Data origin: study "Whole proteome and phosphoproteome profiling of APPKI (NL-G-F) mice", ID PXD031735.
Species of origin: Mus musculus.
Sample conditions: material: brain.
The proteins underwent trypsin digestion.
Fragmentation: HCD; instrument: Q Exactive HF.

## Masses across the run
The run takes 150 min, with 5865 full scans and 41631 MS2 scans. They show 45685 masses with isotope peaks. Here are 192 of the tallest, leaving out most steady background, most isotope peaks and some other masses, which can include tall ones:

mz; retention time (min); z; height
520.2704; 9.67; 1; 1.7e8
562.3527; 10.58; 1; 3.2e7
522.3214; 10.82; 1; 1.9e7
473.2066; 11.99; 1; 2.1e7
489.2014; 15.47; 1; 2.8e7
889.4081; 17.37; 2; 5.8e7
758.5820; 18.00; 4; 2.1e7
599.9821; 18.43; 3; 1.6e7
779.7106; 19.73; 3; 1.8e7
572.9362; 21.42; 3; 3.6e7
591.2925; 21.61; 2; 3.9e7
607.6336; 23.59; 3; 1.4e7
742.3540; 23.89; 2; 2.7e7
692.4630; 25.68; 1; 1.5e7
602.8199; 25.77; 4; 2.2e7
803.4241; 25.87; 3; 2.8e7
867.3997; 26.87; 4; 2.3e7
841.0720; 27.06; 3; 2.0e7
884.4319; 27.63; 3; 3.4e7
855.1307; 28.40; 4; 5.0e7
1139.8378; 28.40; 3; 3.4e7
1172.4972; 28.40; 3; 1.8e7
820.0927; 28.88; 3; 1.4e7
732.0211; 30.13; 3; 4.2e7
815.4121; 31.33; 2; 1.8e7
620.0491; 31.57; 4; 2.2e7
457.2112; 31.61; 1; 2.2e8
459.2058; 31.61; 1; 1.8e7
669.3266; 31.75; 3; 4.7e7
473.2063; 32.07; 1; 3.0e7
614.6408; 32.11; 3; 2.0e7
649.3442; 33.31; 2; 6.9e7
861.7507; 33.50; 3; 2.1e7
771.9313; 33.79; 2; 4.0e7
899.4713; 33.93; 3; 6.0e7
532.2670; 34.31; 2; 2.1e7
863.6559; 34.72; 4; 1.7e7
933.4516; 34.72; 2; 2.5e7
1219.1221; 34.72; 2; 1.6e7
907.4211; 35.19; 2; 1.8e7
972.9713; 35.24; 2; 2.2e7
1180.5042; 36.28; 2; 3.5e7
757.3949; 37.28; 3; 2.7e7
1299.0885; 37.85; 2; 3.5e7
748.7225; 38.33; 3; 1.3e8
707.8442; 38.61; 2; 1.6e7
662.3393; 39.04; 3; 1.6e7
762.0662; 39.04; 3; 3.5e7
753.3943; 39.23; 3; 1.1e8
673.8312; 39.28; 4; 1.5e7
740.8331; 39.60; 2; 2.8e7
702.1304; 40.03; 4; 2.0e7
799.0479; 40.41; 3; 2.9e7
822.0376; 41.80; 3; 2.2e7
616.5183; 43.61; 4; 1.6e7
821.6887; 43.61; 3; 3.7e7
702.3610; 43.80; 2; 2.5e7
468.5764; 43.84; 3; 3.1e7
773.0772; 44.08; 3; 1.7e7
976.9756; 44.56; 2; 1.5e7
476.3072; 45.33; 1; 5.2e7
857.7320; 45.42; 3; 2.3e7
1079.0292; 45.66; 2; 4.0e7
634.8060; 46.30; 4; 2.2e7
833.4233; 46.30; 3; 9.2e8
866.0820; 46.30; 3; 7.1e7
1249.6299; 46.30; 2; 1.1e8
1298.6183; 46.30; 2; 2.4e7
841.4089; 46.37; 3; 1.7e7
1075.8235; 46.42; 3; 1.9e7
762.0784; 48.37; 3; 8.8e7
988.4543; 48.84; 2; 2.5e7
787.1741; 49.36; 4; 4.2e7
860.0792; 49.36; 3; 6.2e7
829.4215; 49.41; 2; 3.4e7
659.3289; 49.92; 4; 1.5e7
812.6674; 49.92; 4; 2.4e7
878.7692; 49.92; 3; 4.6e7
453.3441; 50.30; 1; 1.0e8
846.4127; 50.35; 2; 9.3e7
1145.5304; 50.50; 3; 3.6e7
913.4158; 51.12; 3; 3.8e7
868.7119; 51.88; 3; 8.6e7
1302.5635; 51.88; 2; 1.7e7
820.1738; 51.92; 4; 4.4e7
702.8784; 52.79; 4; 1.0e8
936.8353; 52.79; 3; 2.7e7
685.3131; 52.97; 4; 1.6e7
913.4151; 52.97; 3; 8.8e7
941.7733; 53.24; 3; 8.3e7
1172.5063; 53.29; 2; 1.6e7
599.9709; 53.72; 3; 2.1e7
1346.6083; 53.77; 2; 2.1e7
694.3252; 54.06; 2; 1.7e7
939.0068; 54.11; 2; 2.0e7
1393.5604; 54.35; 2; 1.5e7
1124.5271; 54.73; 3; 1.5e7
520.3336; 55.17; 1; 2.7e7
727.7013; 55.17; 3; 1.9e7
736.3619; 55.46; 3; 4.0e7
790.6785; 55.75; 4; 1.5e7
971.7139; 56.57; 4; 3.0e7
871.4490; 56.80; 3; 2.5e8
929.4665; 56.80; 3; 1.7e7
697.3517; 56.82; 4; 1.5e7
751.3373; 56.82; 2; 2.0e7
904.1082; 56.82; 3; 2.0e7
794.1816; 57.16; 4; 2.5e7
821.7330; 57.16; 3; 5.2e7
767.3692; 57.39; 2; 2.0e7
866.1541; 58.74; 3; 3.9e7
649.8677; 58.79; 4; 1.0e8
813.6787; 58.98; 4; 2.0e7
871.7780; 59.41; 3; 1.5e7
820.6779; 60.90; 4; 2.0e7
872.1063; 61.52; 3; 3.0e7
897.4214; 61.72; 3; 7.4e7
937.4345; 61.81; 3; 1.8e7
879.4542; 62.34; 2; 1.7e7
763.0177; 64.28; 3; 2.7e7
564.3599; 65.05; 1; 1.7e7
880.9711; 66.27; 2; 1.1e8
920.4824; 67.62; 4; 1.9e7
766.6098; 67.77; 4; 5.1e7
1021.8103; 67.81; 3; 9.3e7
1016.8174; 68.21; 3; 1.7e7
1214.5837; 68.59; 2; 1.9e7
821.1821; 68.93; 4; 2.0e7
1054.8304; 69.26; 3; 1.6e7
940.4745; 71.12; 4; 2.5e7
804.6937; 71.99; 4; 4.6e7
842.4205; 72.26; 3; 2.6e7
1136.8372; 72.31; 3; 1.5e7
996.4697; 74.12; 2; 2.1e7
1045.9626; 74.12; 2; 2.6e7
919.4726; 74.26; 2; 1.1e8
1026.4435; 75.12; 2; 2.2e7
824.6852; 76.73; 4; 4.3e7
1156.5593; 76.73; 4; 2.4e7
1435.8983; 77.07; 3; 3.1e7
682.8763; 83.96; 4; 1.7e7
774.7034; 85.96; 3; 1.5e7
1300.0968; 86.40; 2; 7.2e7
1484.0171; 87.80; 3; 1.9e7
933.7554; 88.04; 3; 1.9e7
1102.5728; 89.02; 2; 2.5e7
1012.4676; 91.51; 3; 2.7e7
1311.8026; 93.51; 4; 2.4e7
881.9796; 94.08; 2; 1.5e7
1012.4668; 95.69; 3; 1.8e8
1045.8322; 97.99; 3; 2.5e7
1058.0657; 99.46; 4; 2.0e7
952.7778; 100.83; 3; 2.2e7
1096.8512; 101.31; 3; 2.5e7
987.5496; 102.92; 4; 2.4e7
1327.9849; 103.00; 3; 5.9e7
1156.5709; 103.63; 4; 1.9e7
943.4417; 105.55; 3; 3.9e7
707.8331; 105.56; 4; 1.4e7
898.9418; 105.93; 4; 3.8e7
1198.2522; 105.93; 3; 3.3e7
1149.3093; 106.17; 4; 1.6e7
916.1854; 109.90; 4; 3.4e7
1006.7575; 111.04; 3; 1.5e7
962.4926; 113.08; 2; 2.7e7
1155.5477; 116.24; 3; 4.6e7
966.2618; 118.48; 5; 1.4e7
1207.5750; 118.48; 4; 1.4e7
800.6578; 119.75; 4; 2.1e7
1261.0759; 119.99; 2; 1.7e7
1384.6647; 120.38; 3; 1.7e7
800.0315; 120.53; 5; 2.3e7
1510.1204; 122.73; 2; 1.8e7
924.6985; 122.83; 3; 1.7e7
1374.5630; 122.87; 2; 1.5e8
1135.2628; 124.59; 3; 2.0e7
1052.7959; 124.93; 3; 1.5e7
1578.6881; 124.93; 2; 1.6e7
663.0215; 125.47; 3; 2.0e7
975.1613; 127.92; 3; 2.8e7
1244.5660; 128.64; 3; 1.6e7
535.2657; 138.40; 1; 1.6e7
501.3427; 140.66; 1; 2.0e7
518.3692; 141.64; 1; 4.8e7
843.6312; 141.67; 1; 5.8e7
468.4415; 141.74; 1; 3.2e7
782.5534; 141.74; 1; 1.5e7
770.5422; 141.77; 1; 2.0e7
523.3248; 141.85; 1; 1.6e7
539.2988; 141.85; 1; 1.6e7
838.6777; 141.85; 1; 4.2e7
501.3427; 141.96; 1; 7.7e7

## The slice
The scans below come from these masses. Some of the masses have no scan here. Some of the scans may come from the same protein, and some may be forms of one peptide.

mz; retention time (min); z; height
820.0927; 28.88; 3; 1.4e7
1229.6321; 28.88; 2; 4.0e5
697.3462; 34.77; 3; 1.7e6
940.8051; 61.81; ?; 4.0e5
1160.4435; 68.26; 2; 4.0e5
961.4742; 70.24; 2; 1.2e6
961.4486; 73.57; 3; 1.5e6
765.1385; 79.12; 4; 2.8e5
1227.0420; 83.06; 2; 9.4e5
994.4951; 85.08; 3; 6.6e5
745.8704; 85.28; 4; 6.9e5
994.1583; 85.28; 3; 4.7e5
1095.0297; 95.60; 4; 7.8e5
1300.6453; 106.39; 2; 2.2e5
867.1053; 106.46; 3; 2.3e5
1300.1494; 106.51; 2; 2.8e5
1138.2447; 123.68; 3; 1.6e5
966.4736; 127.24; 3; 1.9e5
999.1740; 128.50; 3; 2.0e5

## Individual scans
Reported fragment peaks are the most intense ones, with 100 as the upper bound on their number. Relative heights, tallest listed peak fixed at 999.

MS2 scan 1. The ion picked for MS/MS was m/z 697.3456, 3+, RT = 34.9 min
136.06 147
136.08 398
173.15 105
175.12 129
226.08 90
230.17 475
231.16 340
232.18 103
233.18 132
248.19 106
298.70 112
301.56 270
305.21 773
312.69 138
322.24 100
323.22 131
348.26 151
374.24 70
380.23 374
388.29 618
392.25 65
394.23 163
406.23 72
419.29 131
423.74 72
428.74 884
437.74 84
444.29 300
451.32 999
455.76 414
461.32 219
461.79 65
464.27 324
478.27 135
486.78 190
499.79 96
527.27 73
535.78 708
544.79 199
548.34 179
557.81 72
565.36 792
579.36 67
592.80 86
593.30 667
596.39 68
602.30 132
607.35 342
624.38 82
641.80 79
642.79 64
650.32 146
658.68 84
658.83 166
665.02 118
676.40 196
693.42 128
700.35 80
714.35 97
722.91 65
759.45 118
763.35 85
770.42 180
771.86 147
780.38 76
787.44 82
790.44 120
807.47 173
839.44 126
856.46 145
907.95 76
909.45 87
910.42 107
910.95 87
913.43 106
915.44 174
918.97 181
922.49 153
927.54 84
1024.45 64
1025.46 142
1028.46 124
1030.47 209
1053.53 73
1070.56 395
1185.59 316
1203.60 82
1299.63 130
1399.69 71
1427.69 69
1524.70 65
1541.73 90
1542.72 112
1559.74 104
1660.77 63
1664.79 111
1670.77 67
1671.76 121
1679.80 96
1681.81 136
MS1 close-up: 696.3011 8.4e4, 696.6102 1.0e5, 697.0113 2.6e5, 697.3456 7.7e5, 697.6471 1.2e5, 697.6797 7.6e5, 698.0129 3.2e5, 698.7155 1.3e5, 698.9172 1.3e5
Labelled peaks:
- y1+, 451.32
- y2+, 565.36
- y3+, 693.42
- y4+, 807.47
- y5+, 922.49
- b1+, 461.32
- b1++, 231.16
- b2+, 624.38
- b2++, 312.69
- b3+, 787.44
- b3++, 394.23
- y2-NH3+, 548.34
- y3-NH3+, 676.40
- y4-NH3+, 790.44
- b2-NH3+, 607.35
- b3-NH3+, 770.42
- b4-H3PO4+, 856.46
- b4-H3PO4++, 428.74
- b5-H3PO4++, 478.27
- b6-H3PO4+, 1070.56
- b6-H3PO4++, 535.78
- b7-H3PO4+, 1185.59
- b7-H3PO4++, 593.30
- b8-H3PO4+, 1299.63
- b8-H3PO4++, 650.32
- b9-H3PO4+, 1427.69
- b9-H3PO4++, 714.35
- b10-H3PO4+, 1541.73
- a2+, 596.39
- a3+, 759.45
- immonium Y, 136.08
- intact tag, 305.21
- b10-H3PO4+ isotope, 1542.72
ID: (+304.21)-RYYS(+79.97)VDDNQNK(+304.21) 99%
Protein: Nuclear receptor coactivator 7 (Ncoa7, Q6DFV7)

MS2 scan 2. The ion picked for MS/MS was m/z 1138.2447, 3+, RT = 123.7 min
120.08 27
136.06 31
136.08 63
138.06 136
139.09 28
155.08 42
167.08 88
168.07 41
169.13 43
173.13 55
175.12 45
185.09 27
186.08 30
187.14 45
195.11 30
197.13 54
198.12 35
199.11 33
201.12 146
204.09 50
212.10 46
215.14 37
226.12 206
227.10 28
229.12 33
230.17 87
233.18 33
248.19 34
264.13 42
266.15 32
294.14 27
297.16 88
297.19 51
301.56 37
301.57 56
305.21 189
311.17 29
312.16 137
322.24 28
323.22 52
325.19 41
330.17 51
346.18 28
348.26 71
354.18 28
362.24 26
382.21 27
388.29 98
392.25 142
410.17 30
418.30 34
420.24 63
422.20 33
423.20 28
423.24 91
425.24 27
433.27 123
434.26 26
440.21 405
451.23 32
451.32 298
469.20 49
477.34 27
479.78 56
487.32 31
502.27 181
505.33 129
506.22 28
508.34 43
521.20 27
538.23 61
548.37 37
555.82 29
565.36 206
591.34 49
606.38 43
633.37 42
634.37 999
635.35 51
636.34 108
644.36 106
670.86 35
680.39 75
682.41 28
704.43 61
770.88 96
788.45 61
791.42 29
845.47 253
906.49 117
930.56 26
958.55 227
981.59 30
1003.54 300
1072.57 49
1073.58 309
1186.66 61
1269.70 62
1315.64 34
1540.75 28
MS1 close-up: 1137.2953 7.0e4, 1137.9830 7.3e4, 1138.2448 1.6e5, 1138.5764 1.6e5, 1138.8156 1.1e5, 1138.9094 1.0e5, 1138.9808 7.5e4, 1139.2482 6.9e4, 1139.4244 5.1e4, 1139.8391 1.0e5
Labelled peaks:
- y1+, 451.32
- y2+, 565.36
- y3+, 680.39
- y5+, 906.49
- y6+, 1003.54
- y6++, 502.27
- b1+, 392.25
- b2+, 505.33
- b3+, 634.37
- b5+, 788.45
- b6+, 845.47
- b7+, 958.55
- b8+, 1073.58
- b9+, 1186.66
- y4-H2O+, 791.42
- y7-H3PO4+, 1072.57
- y10-H3PO4+, 1315.64
- y12-H3PO4+, 1540.75
- y12-H3PO4++, 770.88
- b2-H2O+, 487.32
- b10-H2O+, 1269.70
- a2+, 477.34
- a3+, 606.38
- a7+, 930.56
- internal PG, 155.08
- internal LS-CO, 173.13
- internal IT-CO, 187.14
- internal PP, 195.11
- internal IT-H2O, 197.13
- internal PQ-CO, 198.12
- internal EP-CO, 199.11
- internal LS, 201.12
- internal PGG, 212.10
- internal IT, 215.14
- internal PQ, 226.12
- internal EP, 227.10
- internal ID, 229.12
- internal PQA, 297.16
- internal DIT-H2O, 312.16
- internal PGGI, 325.19
- internal DIT, 330.17
- internal PQAG, 354.18
- internal PGGID, 440.21
- internal PQAGD, 469.20
- intact tag, 305.21
ID: (+304.21)-SIEPGGIDITLSSSLPQAGDS(+79.97)PPEDNK(+304.21) 99%
Protein: Nuclear receptor coactivator 7 (Ncoa7, Q6DFV7)

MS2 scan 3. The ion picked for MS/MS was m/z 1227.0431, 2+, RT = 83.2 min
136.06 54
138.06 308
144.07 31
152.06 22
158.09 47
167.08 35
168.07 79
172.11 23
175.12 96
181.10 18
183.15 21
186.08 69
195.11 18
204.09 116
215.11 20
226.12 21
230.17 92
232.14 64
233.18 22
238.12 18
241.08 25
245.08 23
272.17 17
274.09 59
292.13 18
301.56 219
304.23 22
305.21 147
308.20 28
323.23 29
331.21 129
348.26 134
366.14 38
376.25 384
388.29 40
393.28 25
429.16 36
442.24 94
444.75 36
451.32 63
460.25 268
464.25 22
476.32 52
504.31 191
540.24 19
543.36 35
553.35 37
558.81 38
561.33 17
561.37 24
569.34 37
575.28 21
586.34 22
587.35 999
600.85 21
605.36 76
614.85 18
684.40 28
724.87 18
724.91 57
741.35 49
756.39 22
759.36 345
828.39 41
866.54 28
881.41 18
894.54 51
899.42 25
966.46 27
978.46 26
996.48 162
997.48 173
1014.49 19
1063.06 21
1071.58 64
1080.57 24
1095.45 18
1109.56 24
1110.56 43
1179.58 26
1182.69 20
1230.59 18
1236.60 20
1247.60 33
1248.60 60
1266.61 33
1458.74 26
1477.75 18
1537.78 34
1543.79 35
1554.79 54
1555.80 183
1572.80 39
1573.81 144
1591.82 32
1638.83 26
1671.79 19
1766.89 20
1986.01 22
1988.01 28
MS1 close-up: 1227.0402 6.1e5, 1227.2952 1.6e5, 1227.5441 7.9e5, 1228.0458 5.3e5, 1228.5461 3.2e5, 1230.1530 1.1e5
Labelled peaks:
- y1+, 175.12
- y2+, 232.14
- y3+, 331.21
- y4+, 460.25
- y5+, 575.28
- y7+, 759.36
- b1+, 376.25
- b2+, 504.31
- y1-NH3+, 158.09
- y2-NH3+, 215.11
- y4-H2O+, 442.24
- y7-H2O+, 741.35
- y8-H3PO4+, 828.39
- y9-H3PO4+, 899.42
- y10-H3PO4+, 996.48
- y11-H3PO4+, 1109.56
- b3-H3PO4+, 587.35
- b4-H3PO4+, 684.40
- b6-H3PO4+, 894.54
- a1+, 348.26
- a2+, 476.32
- internal PP, 195.11
- internal DE, 245.08
- internal PPI, 308.20
- internal PSDE, 429.16
- intact tag, 305.21
- y10-H3PO4+ isotope, 997.48
ID: (+304.21)-AQT(+79.97)PPISS(+79.97)LPAS(+79.97)PSDEVGR 45%; or (+304.21)-AQT(+79.97)PPIS(+79.97)SLPAS(+79.97)PSDEVGR 35%; or (+304.21)-AQTPPIS(+79.97)S(+79.97)LPAS(+79.97)PSDEVGR 20%
Protein: HECT-type E3 ubiquitin transferase (Herc1, E9PZP8)

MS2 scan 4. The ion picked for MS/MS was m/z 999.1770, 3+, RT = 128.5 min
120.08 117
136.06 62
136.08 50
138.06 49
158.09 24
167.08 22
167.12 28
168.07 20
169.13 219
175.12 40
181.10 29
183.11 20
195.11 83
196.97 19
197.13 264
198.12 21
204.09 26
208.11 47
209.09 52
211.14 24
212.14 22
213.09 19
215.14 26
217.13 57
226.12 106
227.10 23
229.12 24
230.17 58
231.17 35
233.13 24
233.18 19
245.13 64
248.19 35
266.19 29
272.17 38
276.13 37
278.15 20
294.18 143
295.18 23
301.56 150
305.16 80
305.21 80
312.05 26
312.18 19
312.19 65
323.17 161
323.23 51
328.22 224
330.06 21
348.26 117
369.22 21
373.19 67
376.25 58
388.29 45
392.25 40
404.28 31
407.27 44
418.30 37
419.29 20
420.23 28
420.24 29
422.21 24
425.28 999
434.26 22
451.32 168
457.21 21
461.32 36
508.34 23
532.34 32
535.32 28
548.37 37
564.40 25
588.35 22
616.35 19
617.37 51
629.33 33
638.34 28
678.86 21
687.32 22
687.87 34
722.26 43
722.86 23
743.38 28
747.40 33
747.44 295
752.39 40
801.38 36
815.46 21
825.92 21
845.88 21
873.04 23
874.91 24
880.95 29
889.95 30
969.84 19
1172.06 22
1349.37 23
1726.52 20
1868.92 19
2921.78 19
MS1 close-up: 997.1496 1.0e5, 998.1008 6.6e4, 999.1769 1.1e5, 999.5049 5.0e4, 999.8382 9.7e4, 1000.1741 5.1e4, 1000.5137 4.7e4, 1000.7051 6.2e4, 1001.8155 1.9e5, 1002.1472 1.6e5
Labelled peaks:
- y2+, 231.17
- y3+, 328.22
- y4+, 425.28
- y7+, 747.44
- b1+, 461.32
- b10++, 687.32
- b12++, 801.38
- b13++, 874.91
- y4-H2O+, 407.27
- b3-H2O+, 617.37
- b10-H3PO4++, 638.34
- b11-H3PO4++, 687.87
- b12-H3PO4++, 752.39
- b13-H3PO4++, 825.92
- b14-H3PO4++, 889.95
- internal PPV, 294.18
- internal QPP, 323.17
- internal FQP, 373.19
- internal PPQP, 420.23
- internal PPQPPV, 616.35
- immonium F, 120.08
- intact tag, 305.21
ID: (+304.21)-RSSAGSLES(+79.97)NVEFQPFQPPQPPVL 60%; or (+304.21)-RSS(+79.97)AGSLESNVEFQPFQPPQPPVL 10%; or (+304.21)-RS(+79.97)SAGSLESNVEFQPFQPPQPPVL 10%; or (+304.21)-RSSAGS(+79.97)LESNVEFQPFQPPQPPVL 10%
Protein: IQ motif and SEC7 domain-containing protein 1 (Iqsec1, Q8R0S2)

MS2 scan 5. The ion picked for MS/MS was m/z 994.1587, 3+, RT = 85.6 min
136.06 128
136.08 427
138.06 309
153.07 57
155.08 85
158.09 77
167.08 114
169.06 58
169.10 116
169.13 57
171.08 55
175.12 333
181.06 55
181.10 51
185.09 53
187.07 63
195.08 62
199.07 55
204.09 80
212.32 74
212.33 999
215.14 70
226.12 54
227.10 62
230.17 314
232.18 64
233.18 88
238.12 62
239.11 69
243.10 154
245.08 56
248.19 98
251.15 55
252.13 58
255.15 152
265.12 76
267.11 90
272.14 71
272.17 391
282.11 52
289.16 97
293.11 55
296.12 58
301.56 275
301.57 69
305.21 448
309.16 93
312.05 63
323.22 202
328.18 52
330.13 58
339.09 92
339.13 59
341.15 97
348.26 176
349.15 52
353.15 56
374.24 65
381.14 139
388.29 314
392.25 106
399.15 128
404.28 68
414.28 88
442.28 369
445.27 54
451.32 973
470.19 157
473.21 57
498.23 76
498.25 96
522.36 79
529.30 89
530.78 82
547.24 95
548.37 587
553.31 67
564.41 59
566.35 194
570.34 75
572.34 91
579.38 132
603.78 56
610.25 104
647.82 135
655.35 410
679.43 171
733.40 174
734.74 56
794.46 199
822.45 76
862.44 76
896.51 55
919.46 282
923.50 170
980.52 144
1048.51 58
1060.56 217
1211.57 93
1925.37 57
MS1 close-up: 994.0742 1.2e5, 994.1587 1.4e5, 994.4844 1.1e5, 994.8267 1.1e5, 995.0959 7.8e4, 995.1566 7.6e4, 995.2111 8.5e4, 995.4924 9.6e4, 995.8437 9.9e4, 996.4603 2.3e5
Labelled peaks:
- y1+, 451.32
- y2+, 566.35
- y3+, 679.43
- y4+, 794.46
- y5+, 923.50
- y6+, 1060.56
- y6++, 530.78
- b1+, 442.28
- b2+, 529.30
- b7++, 547.24
- b8++, 603.78
- b4-H3PO4+, 655.35
- b4-H3PO4++, 328.18
- b7-H3PO4++, 498.25
- b10-H3PO4++, 647.82
- a1+, 414.28
- internal PEN, 341.15
- intact tag, 305.21
ID: (+304.21)-HSGS(+79.97)PENLGESTLNIHEDLDK(+304.21) 98%
Protein: Nuclear receptor coactivator 7 (Ncoa7, Q6DFV7)

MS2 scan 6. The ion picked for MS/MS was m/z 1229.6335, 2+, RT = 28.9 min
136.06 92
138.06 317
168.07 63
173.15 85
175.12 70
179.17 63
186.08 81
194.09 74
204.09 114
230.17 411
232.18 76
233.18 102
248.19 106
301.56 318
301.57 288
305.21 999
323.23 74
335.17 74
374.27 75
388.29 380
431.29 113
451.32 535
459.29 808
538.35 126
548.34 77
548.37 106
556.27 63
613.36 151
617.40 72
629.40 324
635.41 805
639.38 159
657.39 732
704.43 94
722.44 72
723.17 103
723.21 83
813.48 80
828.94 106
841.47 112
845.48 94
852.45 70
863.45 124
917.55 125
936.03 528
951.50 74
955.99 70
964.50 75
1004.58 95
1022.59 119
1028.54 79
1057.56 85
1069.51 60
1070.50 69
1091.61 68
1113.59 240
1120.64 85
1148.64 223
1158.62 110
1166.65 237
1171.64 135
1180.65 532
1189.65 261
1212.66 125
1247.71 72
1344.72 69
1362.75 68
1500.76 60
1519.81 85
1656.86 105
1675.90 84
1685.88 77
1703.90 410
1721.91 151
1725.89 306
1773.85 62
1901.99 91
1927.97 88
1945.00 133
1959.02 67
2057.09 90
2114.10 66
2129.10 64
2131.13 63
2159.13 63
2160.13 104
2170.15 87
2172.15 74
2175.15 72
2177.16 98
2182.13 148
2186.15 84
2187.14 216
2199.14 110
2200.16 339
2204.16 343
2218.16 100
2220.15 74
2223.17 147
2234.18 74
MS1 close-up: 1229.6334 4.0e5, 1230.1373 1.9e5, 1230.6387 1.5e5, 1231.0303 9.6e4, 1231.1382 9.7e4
Labelled peaks:
- y1+, 451.32
- y2+, 538.35
- y3+, 635.41
- b2+, 459.29
- b4+, 657.39
- b6+, 841.47
- b9+, 1113.59
- b10+, 1212.66
- b14+, 1500.76
- b15+, 1656.86
- b15++, 828.94
- y3-H2O+, 617.40
- y4-H3PO4+, 704.43
- y6-H3PO4+, 917.55
- y7-H3PO4+, 1004.58
- y8-H3PO4+, 1091.61
- y9-H3PO4+, 1148.64
- y10-H3PO4+, 1247.71
- y13-H3PO4+, 1519.81
- y15-H3PO4+, 1703.90
- y15-H3PO4++, 852.45
- y17-H3PO4+, 1901.99
- y17-H3PO4++, 951.50
- y18-H3PO4+, 1959.02
- b4-H2O+, 639.38
- b16-H3PO4+, 1725.89
- b16-H3PO4++, 863.45
- a1+, 374.27
- a2+, 431.29
- a4+, 629.40
- a6+, 813.48
- prec-H3PO4++, 1180.65
- internal PSGTNV, 556.27
- intact tag, 305.21
ID: (+304.21)-PGPTPSGTNVGSSGRS(+79.97)PSK(+304.21) 99%
Protein: Protein transport protein Sec61 subunit beta (Sec61b, Q9CQS8)

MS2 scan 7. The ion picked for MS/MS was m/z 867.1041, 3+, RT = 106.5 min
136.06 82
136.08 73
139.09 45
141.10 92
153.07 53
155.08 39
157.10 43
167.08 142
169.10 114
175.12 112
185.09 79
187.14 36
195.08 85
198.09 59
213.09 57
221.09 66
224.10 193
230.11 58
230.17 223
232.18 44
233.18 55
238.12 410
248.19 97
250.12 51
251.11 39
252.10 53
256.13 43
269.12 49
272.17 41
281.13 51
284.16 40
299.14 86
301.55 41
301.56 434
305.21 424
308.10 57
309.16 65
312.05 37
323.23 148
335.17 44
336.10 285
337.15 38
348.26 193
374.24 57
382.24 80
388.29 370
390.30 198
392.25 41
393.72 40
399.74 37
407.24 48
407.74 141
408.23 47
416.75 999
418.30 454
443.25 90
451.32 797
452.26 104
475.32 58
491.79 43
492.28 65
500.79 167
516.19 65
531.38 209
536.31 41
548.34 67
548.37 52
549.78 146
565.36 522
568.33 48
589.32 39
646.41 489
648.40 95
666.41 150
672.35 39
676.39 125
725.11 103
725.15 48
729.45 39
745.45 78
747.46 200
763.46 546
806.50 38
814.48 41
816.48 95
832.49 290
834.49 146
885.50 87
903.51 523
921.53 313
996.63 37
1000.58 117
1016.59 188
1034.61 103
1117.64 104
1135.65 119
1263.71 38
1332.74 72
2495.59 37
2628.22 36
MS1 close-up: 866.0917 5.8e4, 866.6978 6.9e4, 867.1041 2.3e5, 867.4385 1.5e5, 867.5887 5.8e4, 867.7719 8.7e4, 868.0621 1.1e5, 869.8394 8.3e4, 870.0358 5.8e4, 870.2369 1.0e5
Labelled peaks:
- y1+, 451.32
- y2+, 565.36
- y3+, 666.41
- y4+, 763.46
- y4++, 382.24
- y7++, 549.78
- b1+, 418.30
- b2+, 531.38
- b3+, 646.41
- b4+, 747.46
- b5+, 834.49
- b6+, 921.53
- b7+, 1034.61
- b8+, 1135.65
- b9+, 1263.71
- y2-NH3+, 548.34
- y3-H2O+, 648.40
- y4-H2O+, 745.45
- y5-H3PO4+, 832.49
- y5-H3PO4++, 416.75
- y6-H3PO4++, 452.26
- y7-H3PO4+, 1000.58
- y7-H3PO4++, 500.79
- y8-H3PO4++, 536.31
- b4-H2O+, 729.45
- b5-H2O+, 816.48
- b6-H2O+, 903.51
- b7-H2O+, 1016.59
- b8-H2O+, 1117.64
- b10-H3PO4+, 1332.74
- a1+, 390.30
- a5+, 806.50
- internal AP-CO, 141.10
- internal AP, 169.10
- internal TQ, 230.11
- internal S(+79.97)AP, 336.10
- intact tag, 305.21
ID: (+304.21)-ILDTSSLTQS(+79.97)APAS(+79.97)PTNK(+304.21) 99%
Protein: Regulatory-associated protein of mTOR (Rptor, Q8K4Q0)

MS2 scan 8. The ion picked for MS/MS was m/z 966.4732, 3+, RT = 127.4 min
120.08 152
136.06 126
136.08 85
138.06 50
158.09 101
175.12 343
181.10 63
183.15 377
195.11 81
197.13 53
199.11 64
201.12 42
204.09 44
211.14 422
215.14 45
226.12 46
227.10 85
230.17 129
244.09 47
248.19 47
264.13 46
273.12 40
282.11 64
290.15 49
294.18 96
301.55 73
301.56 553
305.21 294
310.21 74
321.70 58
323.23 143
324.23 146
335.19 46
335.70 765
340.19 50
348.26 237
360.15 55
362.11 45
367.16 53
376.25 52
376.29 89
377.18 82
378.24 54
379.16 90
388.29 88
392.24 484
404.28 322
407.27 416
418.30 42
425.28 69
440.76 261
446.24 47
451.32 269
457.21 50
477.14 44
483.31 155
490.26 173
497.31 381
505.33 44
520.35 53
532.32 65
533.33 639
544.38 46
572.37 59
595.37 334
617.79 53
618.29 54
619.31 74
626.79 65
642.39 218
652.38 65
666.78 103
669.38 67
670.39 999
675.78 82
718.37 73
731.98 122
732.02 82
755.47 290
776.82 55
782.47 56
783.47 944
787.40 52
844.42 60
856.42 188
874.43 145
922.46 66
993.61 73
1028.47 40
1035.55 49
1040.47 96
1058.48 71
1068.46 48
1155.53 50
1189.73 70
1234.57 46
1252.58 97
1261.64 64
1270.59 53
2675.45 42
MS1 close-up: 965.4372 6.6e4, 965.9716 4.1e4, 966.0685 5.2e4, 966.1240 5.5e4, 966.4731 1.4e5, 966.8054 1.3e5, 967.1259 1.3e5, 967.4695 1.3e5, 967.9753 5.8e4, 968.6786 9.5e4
Labelled peaks:
- y1+, 175.12
- y2+, 290.15
- y3+, 377.18
- y4+, 490.26
- y5+, 619.31
- y6+, 718.37
- b1+, 404.28
- b2+, 533.33
- b3+, 670.39
- b3++, 335.70
- b4+, 783.47
- b4++, 392.24
- b5++, 440.76
- b6+, 993.61
- b6++, 497.31
- y1-NH3+, 158.09
- y2-NH3+, 273.12
- y3-NH3+, 360.15
- y7-H3PO4+, 787.40
- y8-H3PO4+, 874.43
- y12-H3PO4+, 1270.59
- y12-H2O++, 675.78
- b3-H2O+, 652.38
- b8-H3PO4+, 1189.73
- b8-H3PO4++, 595.37
- a1+, 376.29
- a2+, 505.33
- a3+, 642.39
- a4+, 755.47
- internal LP-CO, 183.15
- internal PP, 195.11
- internal EP-CO, 199.11
- internal LS, 201.12
- internal LP, 211.14
- internal EP, 227.10
- internal LPL, 324.23
- internal IEP, 340.19
- intact tag, 305.21
ID: (+304.21)-VEHLPLLT(+79.97)IEPPSDSS(+79.97)VELSDR 85%; or (+304.21)-VEHLPLLT(+79.97)IEPPSDS(+79.97)SVELSDR 15%
Protein: IQ motif and SEC7 domain-containing protein 1 (Iqsec1, Q8R0S2)

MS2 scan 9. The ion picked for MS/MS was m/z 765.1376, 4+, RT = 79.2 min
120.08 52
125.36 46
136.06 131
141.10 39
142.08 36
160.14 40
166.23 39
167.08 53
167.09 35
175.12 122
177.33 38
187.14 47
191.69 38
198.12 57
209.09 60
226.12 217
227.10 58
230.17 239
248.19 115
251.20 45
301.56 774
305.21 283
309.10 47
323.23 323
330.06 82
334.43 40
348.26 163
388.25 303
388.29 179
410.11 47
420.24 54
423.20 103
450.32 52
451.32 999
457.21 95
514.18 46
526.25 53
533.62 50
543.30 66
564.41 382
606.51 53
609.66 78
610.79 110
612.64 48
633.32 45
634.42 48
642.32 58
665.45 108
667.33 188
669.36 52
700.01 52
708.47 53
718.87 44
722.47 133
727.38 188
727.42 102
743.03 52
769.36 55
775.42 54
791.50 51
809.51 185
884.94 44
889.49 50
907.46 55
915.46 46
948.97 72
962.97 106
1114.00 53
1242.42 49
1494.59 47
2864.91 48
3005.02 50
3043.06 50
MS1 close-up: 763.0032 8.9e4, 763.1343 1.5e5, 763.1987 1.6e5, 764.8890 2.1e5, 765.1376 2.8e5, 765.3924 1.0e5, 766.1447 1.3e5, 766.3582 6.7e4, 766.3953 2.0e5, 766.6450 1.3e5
Labelled peaks: nothing assigned
ID: none found

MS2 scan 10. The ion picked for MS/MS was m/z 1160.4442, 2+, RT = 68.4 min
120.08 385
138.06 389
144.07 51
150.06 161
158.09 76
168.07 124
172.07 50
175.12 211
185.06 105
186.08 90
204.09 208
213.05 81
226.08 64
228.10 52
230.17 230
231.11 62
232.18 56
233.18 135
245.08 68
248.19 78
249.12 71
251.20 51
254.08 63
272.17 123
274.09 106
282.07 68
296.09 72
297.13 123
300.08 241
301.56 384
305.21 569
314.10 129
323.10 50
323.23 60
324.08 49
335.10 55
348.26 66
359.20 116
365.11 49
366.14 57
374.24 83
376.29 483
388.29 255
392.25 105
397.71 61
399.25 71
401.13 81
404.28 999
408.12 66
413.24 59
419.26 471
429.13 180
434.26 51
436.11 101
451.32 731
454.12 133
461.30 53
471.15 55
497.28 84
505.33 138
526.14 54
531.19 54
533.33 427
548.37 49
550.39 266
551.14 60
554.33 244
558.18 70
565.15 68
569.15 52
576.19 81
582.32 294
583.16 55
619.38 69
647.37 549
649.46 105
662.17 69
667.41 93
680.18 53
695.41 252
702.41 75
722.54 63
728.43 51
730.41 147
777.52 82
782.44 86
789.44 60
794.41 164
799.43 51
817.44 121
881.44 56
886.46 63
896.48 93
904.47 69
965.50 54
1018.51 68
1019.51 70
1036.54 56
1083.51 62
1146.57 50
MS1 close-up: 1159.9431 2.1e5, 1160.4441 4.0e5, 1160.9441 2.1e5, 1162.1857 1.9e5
Labelled peaks:
- y1+, 150.06
- y2+, 297.13
- b1+, 404.28
- b2+, 533.33
- b3+, 647.37
- b4+, 794.41
- b5+, 881.44
- b4-CH4SO+, 730.41
- b5-CH4SO+, 817.44
- b6-CH4SO+, 904.47
- b7-CH4SO+, 1018.51
- b8-CH4SO+, 1146.57
- a1+, 376.29
- a2+, 505.33
- a3+, 619.38
- immonium F, 120.08
- intact tag, 305.21
- b7-CH4SO+ isotope, 1019.51
ID: (+304.21)-VENM(+15.99)SSNQDGNDS(+79.97)DEFM with an M+1 precursor 35%; or (+304.21)-VENM(+15.99)SS(+79.97)NQDGNDSDEFM with an M+1 precursor 35%; or anything else 30%
Protein: Coiled-coil domain-containing protein 25 (Ccdc25, Q78PG9), if the peptide is right

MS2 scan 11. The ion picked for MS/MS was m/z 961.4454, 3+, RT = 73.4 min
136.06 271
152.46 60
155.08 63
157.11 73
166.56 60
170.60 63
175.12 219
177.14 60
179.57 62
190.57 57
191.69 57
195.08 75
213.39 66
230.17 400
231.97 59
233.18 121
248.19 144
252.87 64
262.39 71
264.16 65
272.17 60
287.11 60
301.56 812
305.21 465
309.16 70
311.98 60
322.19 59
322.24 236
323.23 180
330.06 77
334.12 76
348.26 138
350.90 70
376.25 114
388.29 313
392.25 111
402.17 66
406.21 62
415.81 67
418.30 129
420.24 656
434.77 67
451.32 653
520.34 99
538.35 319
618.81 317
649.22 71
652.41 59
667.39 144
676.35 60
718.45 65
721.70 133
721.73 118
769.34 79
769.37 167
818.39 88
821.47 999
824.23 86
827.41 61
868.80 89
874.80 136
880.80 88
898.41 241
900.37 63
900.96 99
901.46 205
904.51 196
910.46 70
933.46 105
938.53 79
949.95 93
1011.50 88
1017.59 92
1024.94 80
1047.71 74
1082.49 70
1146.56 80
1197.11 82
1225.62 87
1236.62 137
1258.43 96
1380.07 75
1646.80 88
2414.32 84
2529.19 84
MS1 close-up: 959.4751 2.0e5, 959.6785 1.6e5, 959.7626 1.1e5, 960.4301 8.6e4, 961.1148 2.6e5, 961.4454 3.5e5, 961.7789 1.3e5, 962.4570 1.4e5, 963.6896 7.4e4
Labelled peaks:
- y1+, 451.32
- y2+, 538.35
- y3+, 667.39
- y5+, 821.47
- b1+, 420.24
- b4+, 769.37
- b5+, 898.41
- b6+, 1011.50
- y2-H2O+, 520.34
- y6-H3PO4+, 904.51
- y7-H3PO4+, 1017.59
- b8-H3PO4+, 1236.62
- b8-H3PO4++, 618.81
- a1+, 392.25
- intact tag, 305.21
ID: (+304.21)-DYGEELRS(+79.97)PM(+15.99)TSLT(+79.97)PGESK(+304.21) with an M+1 precursor 90%
Protein: Synaptotagmin-11 (Syt11, Q9R0N3)

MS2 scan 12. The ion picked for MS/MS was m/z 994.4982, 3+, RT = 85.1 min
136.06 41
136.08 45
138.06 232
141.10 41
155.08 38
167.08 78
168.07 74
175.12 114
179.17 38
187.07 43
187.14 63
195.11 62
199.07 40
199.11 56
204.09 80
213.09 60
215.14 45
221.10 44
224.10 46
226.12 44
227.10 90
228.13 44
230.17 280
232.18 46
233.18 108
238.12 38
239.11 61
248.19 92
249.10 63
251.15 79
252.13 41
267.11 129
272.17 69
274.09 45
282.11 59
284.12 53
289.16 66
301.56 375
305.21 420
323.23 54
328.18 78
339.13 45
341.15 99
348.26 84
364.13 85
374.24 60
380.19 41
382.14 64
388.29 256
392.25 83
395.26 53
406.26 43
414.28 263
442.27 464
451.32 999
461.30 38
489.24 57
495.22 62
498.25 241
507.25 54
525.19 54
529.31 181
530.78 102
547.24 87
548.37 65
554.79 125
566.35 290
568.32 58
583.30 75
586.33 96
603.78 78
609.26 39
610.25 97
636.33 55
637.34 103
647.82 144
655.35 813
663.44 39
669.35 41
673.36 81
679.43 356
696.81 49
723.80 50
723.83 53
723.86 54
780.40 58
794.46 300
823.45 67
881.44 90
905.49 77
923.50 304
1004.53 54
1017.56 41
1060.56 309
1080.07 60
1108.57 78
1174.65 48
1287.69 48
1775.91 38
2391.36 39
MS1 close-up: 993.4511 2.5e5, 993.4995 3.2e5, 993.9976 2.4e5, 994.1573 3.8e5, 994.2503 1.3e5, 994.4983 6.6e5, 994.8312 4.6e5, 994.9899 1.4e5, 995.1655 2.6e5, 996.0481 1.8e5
Labelled peaks:
- y1+, 451.32
- y2+, 566.35
- y3+, 679.43
- y4+, 794.46
- y5+, 923.50
- y6+, 1060.56
- y6++, 530.78
- y8+, 1287.69
- b1+, 442.27
- b2+, 529.31
- b3+, 586.33
- b7++, 547.24
- b8++, 603.78
- b10++, 696.81
- y5-H2O+, 905.49
- b3-H2O+, 568.32
- b4-H3PO4+, 655.35
- b4-H3PO4++, 328.18
- b6-H3PO4+, 881.44
- b7-H3PO4++, 498.25
- b8-H3PO4+, 1108.57
- b8-H3PO4++, 554.79
- b9-H3PO4++, 583.30
- b10-H3PO4++, 647.82
- a1+, 414.28
- internal GE, 187.07
- internal TL-CO, 187.14
- internal PE-CO, 199.11
- internal TL, 215.14
- internal PE, 227.10
- internal NL, 228.13
- internal HE-CO, 239.11
- internal HE-H2O, 249.10
- internal IH, 251.15
- internal HE, 267.11
- internal PEN, 341.15
- internal HED-H2O, 364.13
- internal IHE, 380.19
- internal HED, 382.14
- internal IHED, 495.22
- intact tag, 305.21
ID: (+304.21)-HSGS(+79.97)PENLGESTLNIHEDLDK(+304.21) with an M+1 precursor 90%
Protein: Nuclear receptor coactivator 7 (Ncoa7, Q6DFV7)

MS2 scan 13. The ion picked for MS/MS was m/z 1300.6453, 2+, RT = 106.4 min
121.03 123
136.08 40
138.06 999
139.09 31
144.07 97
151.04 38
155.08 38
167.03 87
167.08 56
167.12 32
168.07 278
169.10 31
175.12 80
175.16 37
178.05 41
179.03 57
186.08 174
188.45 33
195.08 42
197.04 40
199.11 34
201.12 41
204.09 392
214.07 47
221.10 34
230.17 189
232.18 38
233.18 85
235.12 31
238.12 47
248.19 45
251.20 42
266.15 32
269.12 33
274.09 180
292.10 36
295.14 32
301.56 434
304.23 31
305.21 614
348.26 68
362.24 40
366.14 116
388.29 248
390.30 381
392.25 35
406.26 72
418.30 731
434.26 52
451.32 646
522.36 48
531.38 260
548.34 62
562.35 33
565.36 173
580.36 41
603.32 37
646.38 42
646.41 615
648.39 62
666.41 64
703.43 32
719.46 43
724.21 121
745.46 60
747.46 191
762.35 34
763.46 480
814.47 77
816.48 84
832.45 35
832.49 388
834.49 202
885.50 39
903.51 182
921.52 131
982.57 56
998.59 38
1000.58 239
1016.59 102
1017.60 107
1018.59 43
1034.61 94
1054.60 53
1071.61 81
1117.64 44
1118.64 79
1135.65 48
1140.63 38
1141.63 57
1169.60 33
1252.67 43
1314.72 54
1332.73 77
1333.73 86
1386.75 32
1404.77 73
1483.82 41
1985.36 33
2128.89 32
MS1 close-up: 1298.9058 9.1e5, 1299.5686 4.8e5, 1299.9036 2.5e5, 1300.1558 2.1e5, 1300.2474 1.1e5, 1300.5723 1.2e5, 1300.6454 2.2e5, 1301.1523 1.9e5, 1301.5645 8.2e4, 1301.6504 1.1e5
Relative to scan 7, the neutral mass is about 0.99 Da heavier. The peaks in common include scan 7's b5+, b6+, b7+, b8+, y1+, y2+, y3+ and y4+.
Labelled peaks:
- y1+, 451.32
- y2+, 565.36
- y3+, 666.41
- y4+, 763.46
- y8+, 1169.60
- b1+, 418.30
- b2+, 531.38
- b3+, 646.41
- b4+, 747.46
- b5+, 834.49
- b6+, 921.52
- b7+, 1034.61
- b8+, 1135.65
- y2-NH3+, 548.34
- y4-H2O+, 745.46
- y5-H3PO4+, 832.49
- y7-H3PO4+, 1000.58
- y8-H3PO4+, 1071.61
- b5-H2O+, 816.48
- b6-H2O+, 903.51
- b7-H2O+, 1016.59
- b8-H2O+, 1117.64
- a1+, 390.30
- a4+, 719.46
- internal AP, 169.10
- internal PT, 199.11
- internal SL, 201.12
- intact tag, 305.21
- b7-H2O+ isotope, 1017.60
ID: (+304.21)-ILDTSSLTQ(+0.98)S(+79.97)APAS(+79.97)PTNK(+304.21) 60%; or (+304.21)-ILDTSSLTQS(+79.97)APAS(+79.97)PTNK(+304.21) with an M+1 precursor 30%
Protein: Regulatory-associated protein of mTOR (Rptor, Q8K4Q0)

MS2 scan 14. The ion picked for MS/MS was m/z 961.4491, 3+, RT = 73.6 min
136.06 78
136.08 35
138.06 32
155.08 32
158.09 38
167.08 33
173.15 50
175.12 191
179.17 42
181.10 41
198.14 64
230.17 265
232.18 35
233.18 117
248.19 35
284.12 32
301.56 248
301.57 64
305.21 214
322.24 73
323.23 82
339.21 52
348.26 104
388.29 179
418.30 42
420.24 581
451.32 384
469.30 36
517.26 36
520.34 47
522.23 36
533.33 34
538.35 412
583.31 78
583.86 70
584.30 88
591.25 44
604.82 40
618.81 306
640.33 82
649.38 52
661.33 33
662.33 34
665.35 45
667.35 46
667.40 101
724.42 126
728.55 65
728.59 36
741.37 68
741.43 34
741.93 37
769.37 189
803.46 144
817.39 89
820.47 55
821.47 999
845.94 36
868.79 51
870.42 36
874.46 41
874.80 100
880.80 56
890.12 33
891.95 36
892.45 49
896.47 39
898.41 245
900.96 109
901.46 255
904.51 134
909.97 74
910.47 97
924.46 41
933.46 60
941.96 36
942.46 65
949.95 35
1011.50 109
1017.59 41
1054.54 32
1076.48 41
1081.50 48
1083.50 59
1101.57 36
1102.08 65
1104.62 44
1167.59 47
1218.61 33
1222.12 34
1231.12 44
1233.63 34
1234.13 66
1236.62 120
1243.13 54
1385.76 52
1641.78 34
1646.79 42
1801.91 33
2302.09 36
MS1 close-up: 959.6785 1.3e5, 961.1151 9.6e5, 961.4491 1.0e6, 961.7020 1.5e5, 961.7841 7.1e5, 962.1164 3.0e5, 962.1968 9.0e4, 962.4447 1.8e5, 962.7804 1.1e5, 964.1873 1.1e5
Labelled peaks:
- y1+, 451.32
- y2+, 538.35
- y3+, 667.40
- y4+, 724.42
- y5+, 821.47
- b1+, 420.24
- b2+, 583.31
- b3+, 640.33
- b4+, 769.37
- b5+, 898.41
- b6+, 1011.50
- b7+, 1167.59
- b7++, 584.30
- y2-H2O+, 520.34
- y3-H2O+, 649.38
- y5-H2O+, 803.46
- y6-H3PO4+, 904.51
- y7-H3PO4+, 1017.59
- y8-H3PO4+, 1104.62
- b8-H3PO4+, 1236.62
- b8-H3PO4++, 618.81
- a4+, 741.37
- a5+, 870.42
- internal PG, 155.08
- internal PGE, 284.12
- immonium Y, 136.08
- intact tag, 305.21
ID: (+304.21)-DYGEELRS(+79.97)PM(+15.99)TSLT(+79.97)PGESK(+304.21) with an M+1 precursor 98%
Protein: Synaptotagmin-11 (Syt11, Q9R0N3)

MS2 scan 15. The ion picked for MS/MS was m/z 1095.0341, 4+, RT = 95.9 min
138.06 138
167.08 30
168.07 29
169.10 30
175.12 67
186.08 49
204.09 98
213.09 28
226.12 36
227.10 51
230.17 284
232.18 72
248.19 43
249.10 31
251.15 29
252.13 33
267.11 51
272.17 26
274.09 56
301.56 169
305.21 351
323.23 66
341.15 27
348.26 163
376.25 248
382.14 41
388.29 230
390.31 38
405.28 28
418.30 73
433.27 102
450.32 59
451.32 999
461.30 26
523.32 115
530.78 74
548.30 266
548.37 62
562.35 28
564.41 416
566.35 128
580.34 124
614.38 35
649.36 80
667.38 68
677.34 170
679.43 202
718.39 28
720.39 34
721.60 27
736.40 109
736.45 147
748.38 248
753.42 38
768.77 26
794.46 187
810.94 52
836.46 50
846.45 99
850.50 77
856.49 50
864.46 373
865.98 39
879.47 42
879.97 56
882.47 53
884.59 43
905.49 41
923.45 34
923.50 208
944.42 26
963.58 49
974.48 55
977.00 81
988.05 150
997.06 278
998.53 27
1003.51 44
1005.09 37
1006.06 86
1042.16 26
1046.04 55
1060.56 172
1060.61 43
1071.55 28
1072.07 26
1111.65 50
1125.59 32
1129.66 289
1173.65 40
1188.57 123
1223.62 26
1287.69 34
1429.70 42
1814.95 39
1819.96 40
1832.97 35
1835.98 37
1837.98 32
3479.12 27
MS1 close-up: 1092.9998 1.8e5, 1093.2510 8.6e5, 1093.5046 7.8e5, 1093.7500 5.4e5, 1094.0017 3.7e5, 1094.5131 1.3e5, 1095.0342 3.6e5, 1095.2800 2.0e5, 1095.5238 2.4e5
Labelled peaks:
- y1+, 451.32
- y2+, 566.35
- y3+, 679.43
- y4+, 794.46
- y5+, 923.50
- y6+, 1060.56
- y6++, 530.78
- y7+, 1173.65
- y8+, 1287.69
- b1+, 433.27
- b2+, 548.30
- b3+, 677.34
- b4+, 748.38
- b6+, 974.48
- b8+, 1188.57
- b9++, 810.94
- b10++, 879.47
- y5-H2O+, 905.49
- a1+, 405.28
- a4+, 720.39
- internal PEN, 341.15
- internal HED, 382.14
- intact tag, 305.21
- b10++ isotope, 879.97
ID: (+304.21)-QDEAPEVDK(+304.21)HS(+79.97)GS(+79.97)PENLGESTLNIHEDLDK(+304.21) with an M+1 precursor 30%; or (+304.21)-QDEAPEVDK(+304.21)HSGS(+79.97)PENLGES(+79.97)TLNIHEDLDK(+304.21) with an M+1 precursor 30%; or (+304.21)-QDEAPEVDK(+304.21)HSGS(+79.97)PENLGEST(+79.97)LNIHEDLDK(+304.21) with an M+1 precursor 15%; or (+304.21)-QDEAPEVDK(+304.21)HS(+79.97)GSPENLGES(+79.97)TLNIHEDLDK(+304.21) with an M+1 precursor 5%; or anything else 20%
Protein: Nuclear receptor coactivator 7 (Ncoa7, Q6DFV7), if the peptide is right

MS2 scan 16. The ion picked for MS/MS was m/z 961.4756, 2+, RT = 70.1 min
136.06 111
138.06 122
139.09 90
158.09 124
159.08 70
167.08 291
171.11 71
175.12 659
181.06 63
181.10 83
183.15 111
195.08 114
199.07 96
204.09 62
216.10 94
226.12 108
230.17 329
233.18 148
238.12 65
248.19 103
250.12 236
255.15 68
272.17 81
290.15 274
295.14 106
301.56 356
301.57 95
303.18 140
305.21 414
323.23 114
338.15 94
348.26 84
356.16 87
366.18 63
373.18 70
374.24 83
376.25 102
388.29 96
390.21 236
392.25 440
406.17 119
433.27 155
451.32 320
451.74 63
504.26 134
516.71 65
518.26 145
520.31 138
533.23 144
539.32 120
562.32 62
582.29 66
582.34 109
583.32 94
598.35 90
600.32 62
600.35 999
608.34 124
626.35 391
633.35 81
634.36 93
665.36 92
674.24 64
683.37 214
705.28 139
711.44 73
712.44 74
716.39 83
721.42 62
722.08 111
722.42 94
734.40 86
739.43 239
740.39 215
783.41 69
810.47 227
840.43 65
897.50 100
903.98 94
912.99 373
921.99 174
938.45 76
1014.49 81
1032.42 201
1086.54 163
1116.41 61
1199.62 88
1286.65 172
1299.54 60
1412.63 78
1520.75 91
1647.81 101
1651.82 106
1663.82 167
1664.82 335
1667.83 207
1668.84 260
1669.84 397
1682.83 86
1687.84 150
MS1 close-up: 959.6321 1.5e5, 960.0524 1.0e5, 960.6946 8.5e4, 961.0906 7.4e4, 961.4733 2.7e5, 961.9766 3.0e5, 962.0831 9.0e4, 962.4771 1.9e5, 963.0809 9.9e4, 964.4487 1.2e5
Labelled peaks:
- y1+, 175.12
- y2+, 303.18
- y3+, 390.21
- y5+, 600.35
- b1+, 392.25
- b2+, 539.32
- b3+, 626.35
- b4+, 739.43
- b5+, 810.47
- b6+, 897.50
- y1-NH3+, 158.09
- y3-NH3+, 373.18
- y5-H2O+, 582.34
- y5-NH3+, 583.32
- y7-H3PO4+, 783.41
- y8-H3PO4+, 840.43
- y10-H3PO4+, 1014.49
- b3-H2O+, 608.34
- b4-H2O+, 721.42
- a3+, 598.35
- a4+, 711.44
- intact tag, 305.21
ID: (+304.21)-SFSLASSGNS(+79.97)PISQR 98%
Protein: Oxysterol-binding protein-related protein 11 (Osbpl11, Q8CI95)

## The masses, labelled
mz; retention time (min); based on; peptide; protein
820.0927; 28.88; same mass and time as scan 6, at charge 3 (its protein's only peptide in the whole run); (+304.21)-PGPTPSGTNVGSSGRS(+79.97)PSK(+304.21); Sec61b (rests on one peptide)
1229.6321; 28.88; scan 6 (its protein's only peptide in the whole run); (+304.21)-PGPTPSGTNVGSSGRS(+79.97)PSK(+304.21); Sec61b (rests on one peptide)
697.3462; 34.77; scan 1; (+304.21)-RYYS(+79.97)VDDNQNK(+304.21); Ncoa7
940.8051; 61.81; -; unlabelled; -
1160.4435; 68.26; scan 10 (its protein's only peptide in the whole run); (+304.21)-VENM(+15.99)SSNQDGNDS(+79.97)DEFM with an M+1 precursor (only a guess); Ccdc25, if the peptide is right (rests on one peptide)
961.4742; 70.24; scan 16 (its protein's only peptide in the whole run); (+304.21)-SFSLASSGNS(+79.97)PISQR; Osbpl11 (rests on one peptide)
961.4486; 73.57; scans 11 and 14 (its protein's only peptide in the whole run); (+304.21)-DYGEELRS(+79.97)PM(+15.99)TSLT(+79.97)PGESK(+304.21) with an M+1 precursor; Syt11 (rests on one peptide)
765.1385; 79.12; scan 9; unlabelled; -
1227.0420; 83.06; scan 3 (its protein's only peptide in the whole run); (+304.21)-AQT(+79.97)PPISS(+79.97)LPAS(+79.97)PSDEVGR (site uncertain); Herc1 (rests on one peptide)
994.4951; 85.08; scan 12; (+304.21)-HSGS(+79.97)PENLGESTLNIHEDLDK(+304.21) with an M+1 precursor; Ncoa7
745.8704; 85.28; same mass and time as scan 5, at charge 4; (+304.21)-HSGS(+79.97)PENLGESTLNIHEDLDK(+304.21); Ncoa7
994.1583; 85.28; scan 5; (+304.21)-HSGS(+79.97)PENLGESTLNIHEDLDK(+304.21); Ncoa7
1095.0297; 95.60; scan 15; (+304.21)-QDEAPEVDK(+304.21)HS(+79.97)GS(+79.97)PENLGESTLNIHEDLDK(+304.21) with an M+1 precursor (only a guess); Ncoa7, if the peptide is right
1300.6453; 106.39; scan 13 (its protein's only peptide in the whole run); (+304.21)-ILDTSSLTQ(+0.98)S(+79.97)APAS(+79.97)PTNK(+304.21) (uncertain); Rptor (rests on one peptide)
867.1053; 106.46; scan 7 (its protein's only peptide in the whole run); (+304.21)-ILDTSSLTQS(+79.97)APAS(+79.97)PTNK(+304.21); Rptor (rests on one peptide)
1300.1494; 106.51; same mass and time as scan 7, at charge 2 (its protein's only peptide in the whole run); (+304.21)-ILDTSSLTQS(+79.97)APAS(+79.97)PTNK(+304.21); Rptor (rests on one peptide)
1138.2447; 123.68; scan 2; (+304.21)-SIEPGGIDITLSSSLPQAGDS(+79.97)PPEDNK(+304.21); Ncoa7
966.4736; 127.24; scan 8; (+304.21)-VEHLPLLT(+79.97)IEPPSDSS(+79.97)VELSDR (site uncertain); Iqsec1
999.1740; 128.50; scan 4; (+304.21)-RSSAGSLES(+79.97)NVEFQPFQPPQPPVL (site uncertain); Iqsec1

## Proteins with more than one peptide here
- Scans 1, 2, 5 and 12: 3 peptides of Nuclear receptor coactivator 7 (Ncoa7, Q6DFV7). These scans cover residues 89-99, 497-517 and 548-574 of its 943 residues. Scan 15 may belong here too.
- Scans 4 and 8: 2 peptides of IQ motif and SEC7 domain-containing protein 1 (Iqsec1, Q8R0S2). These scans cover residues 372-393 and 936-959 of its 961 residues.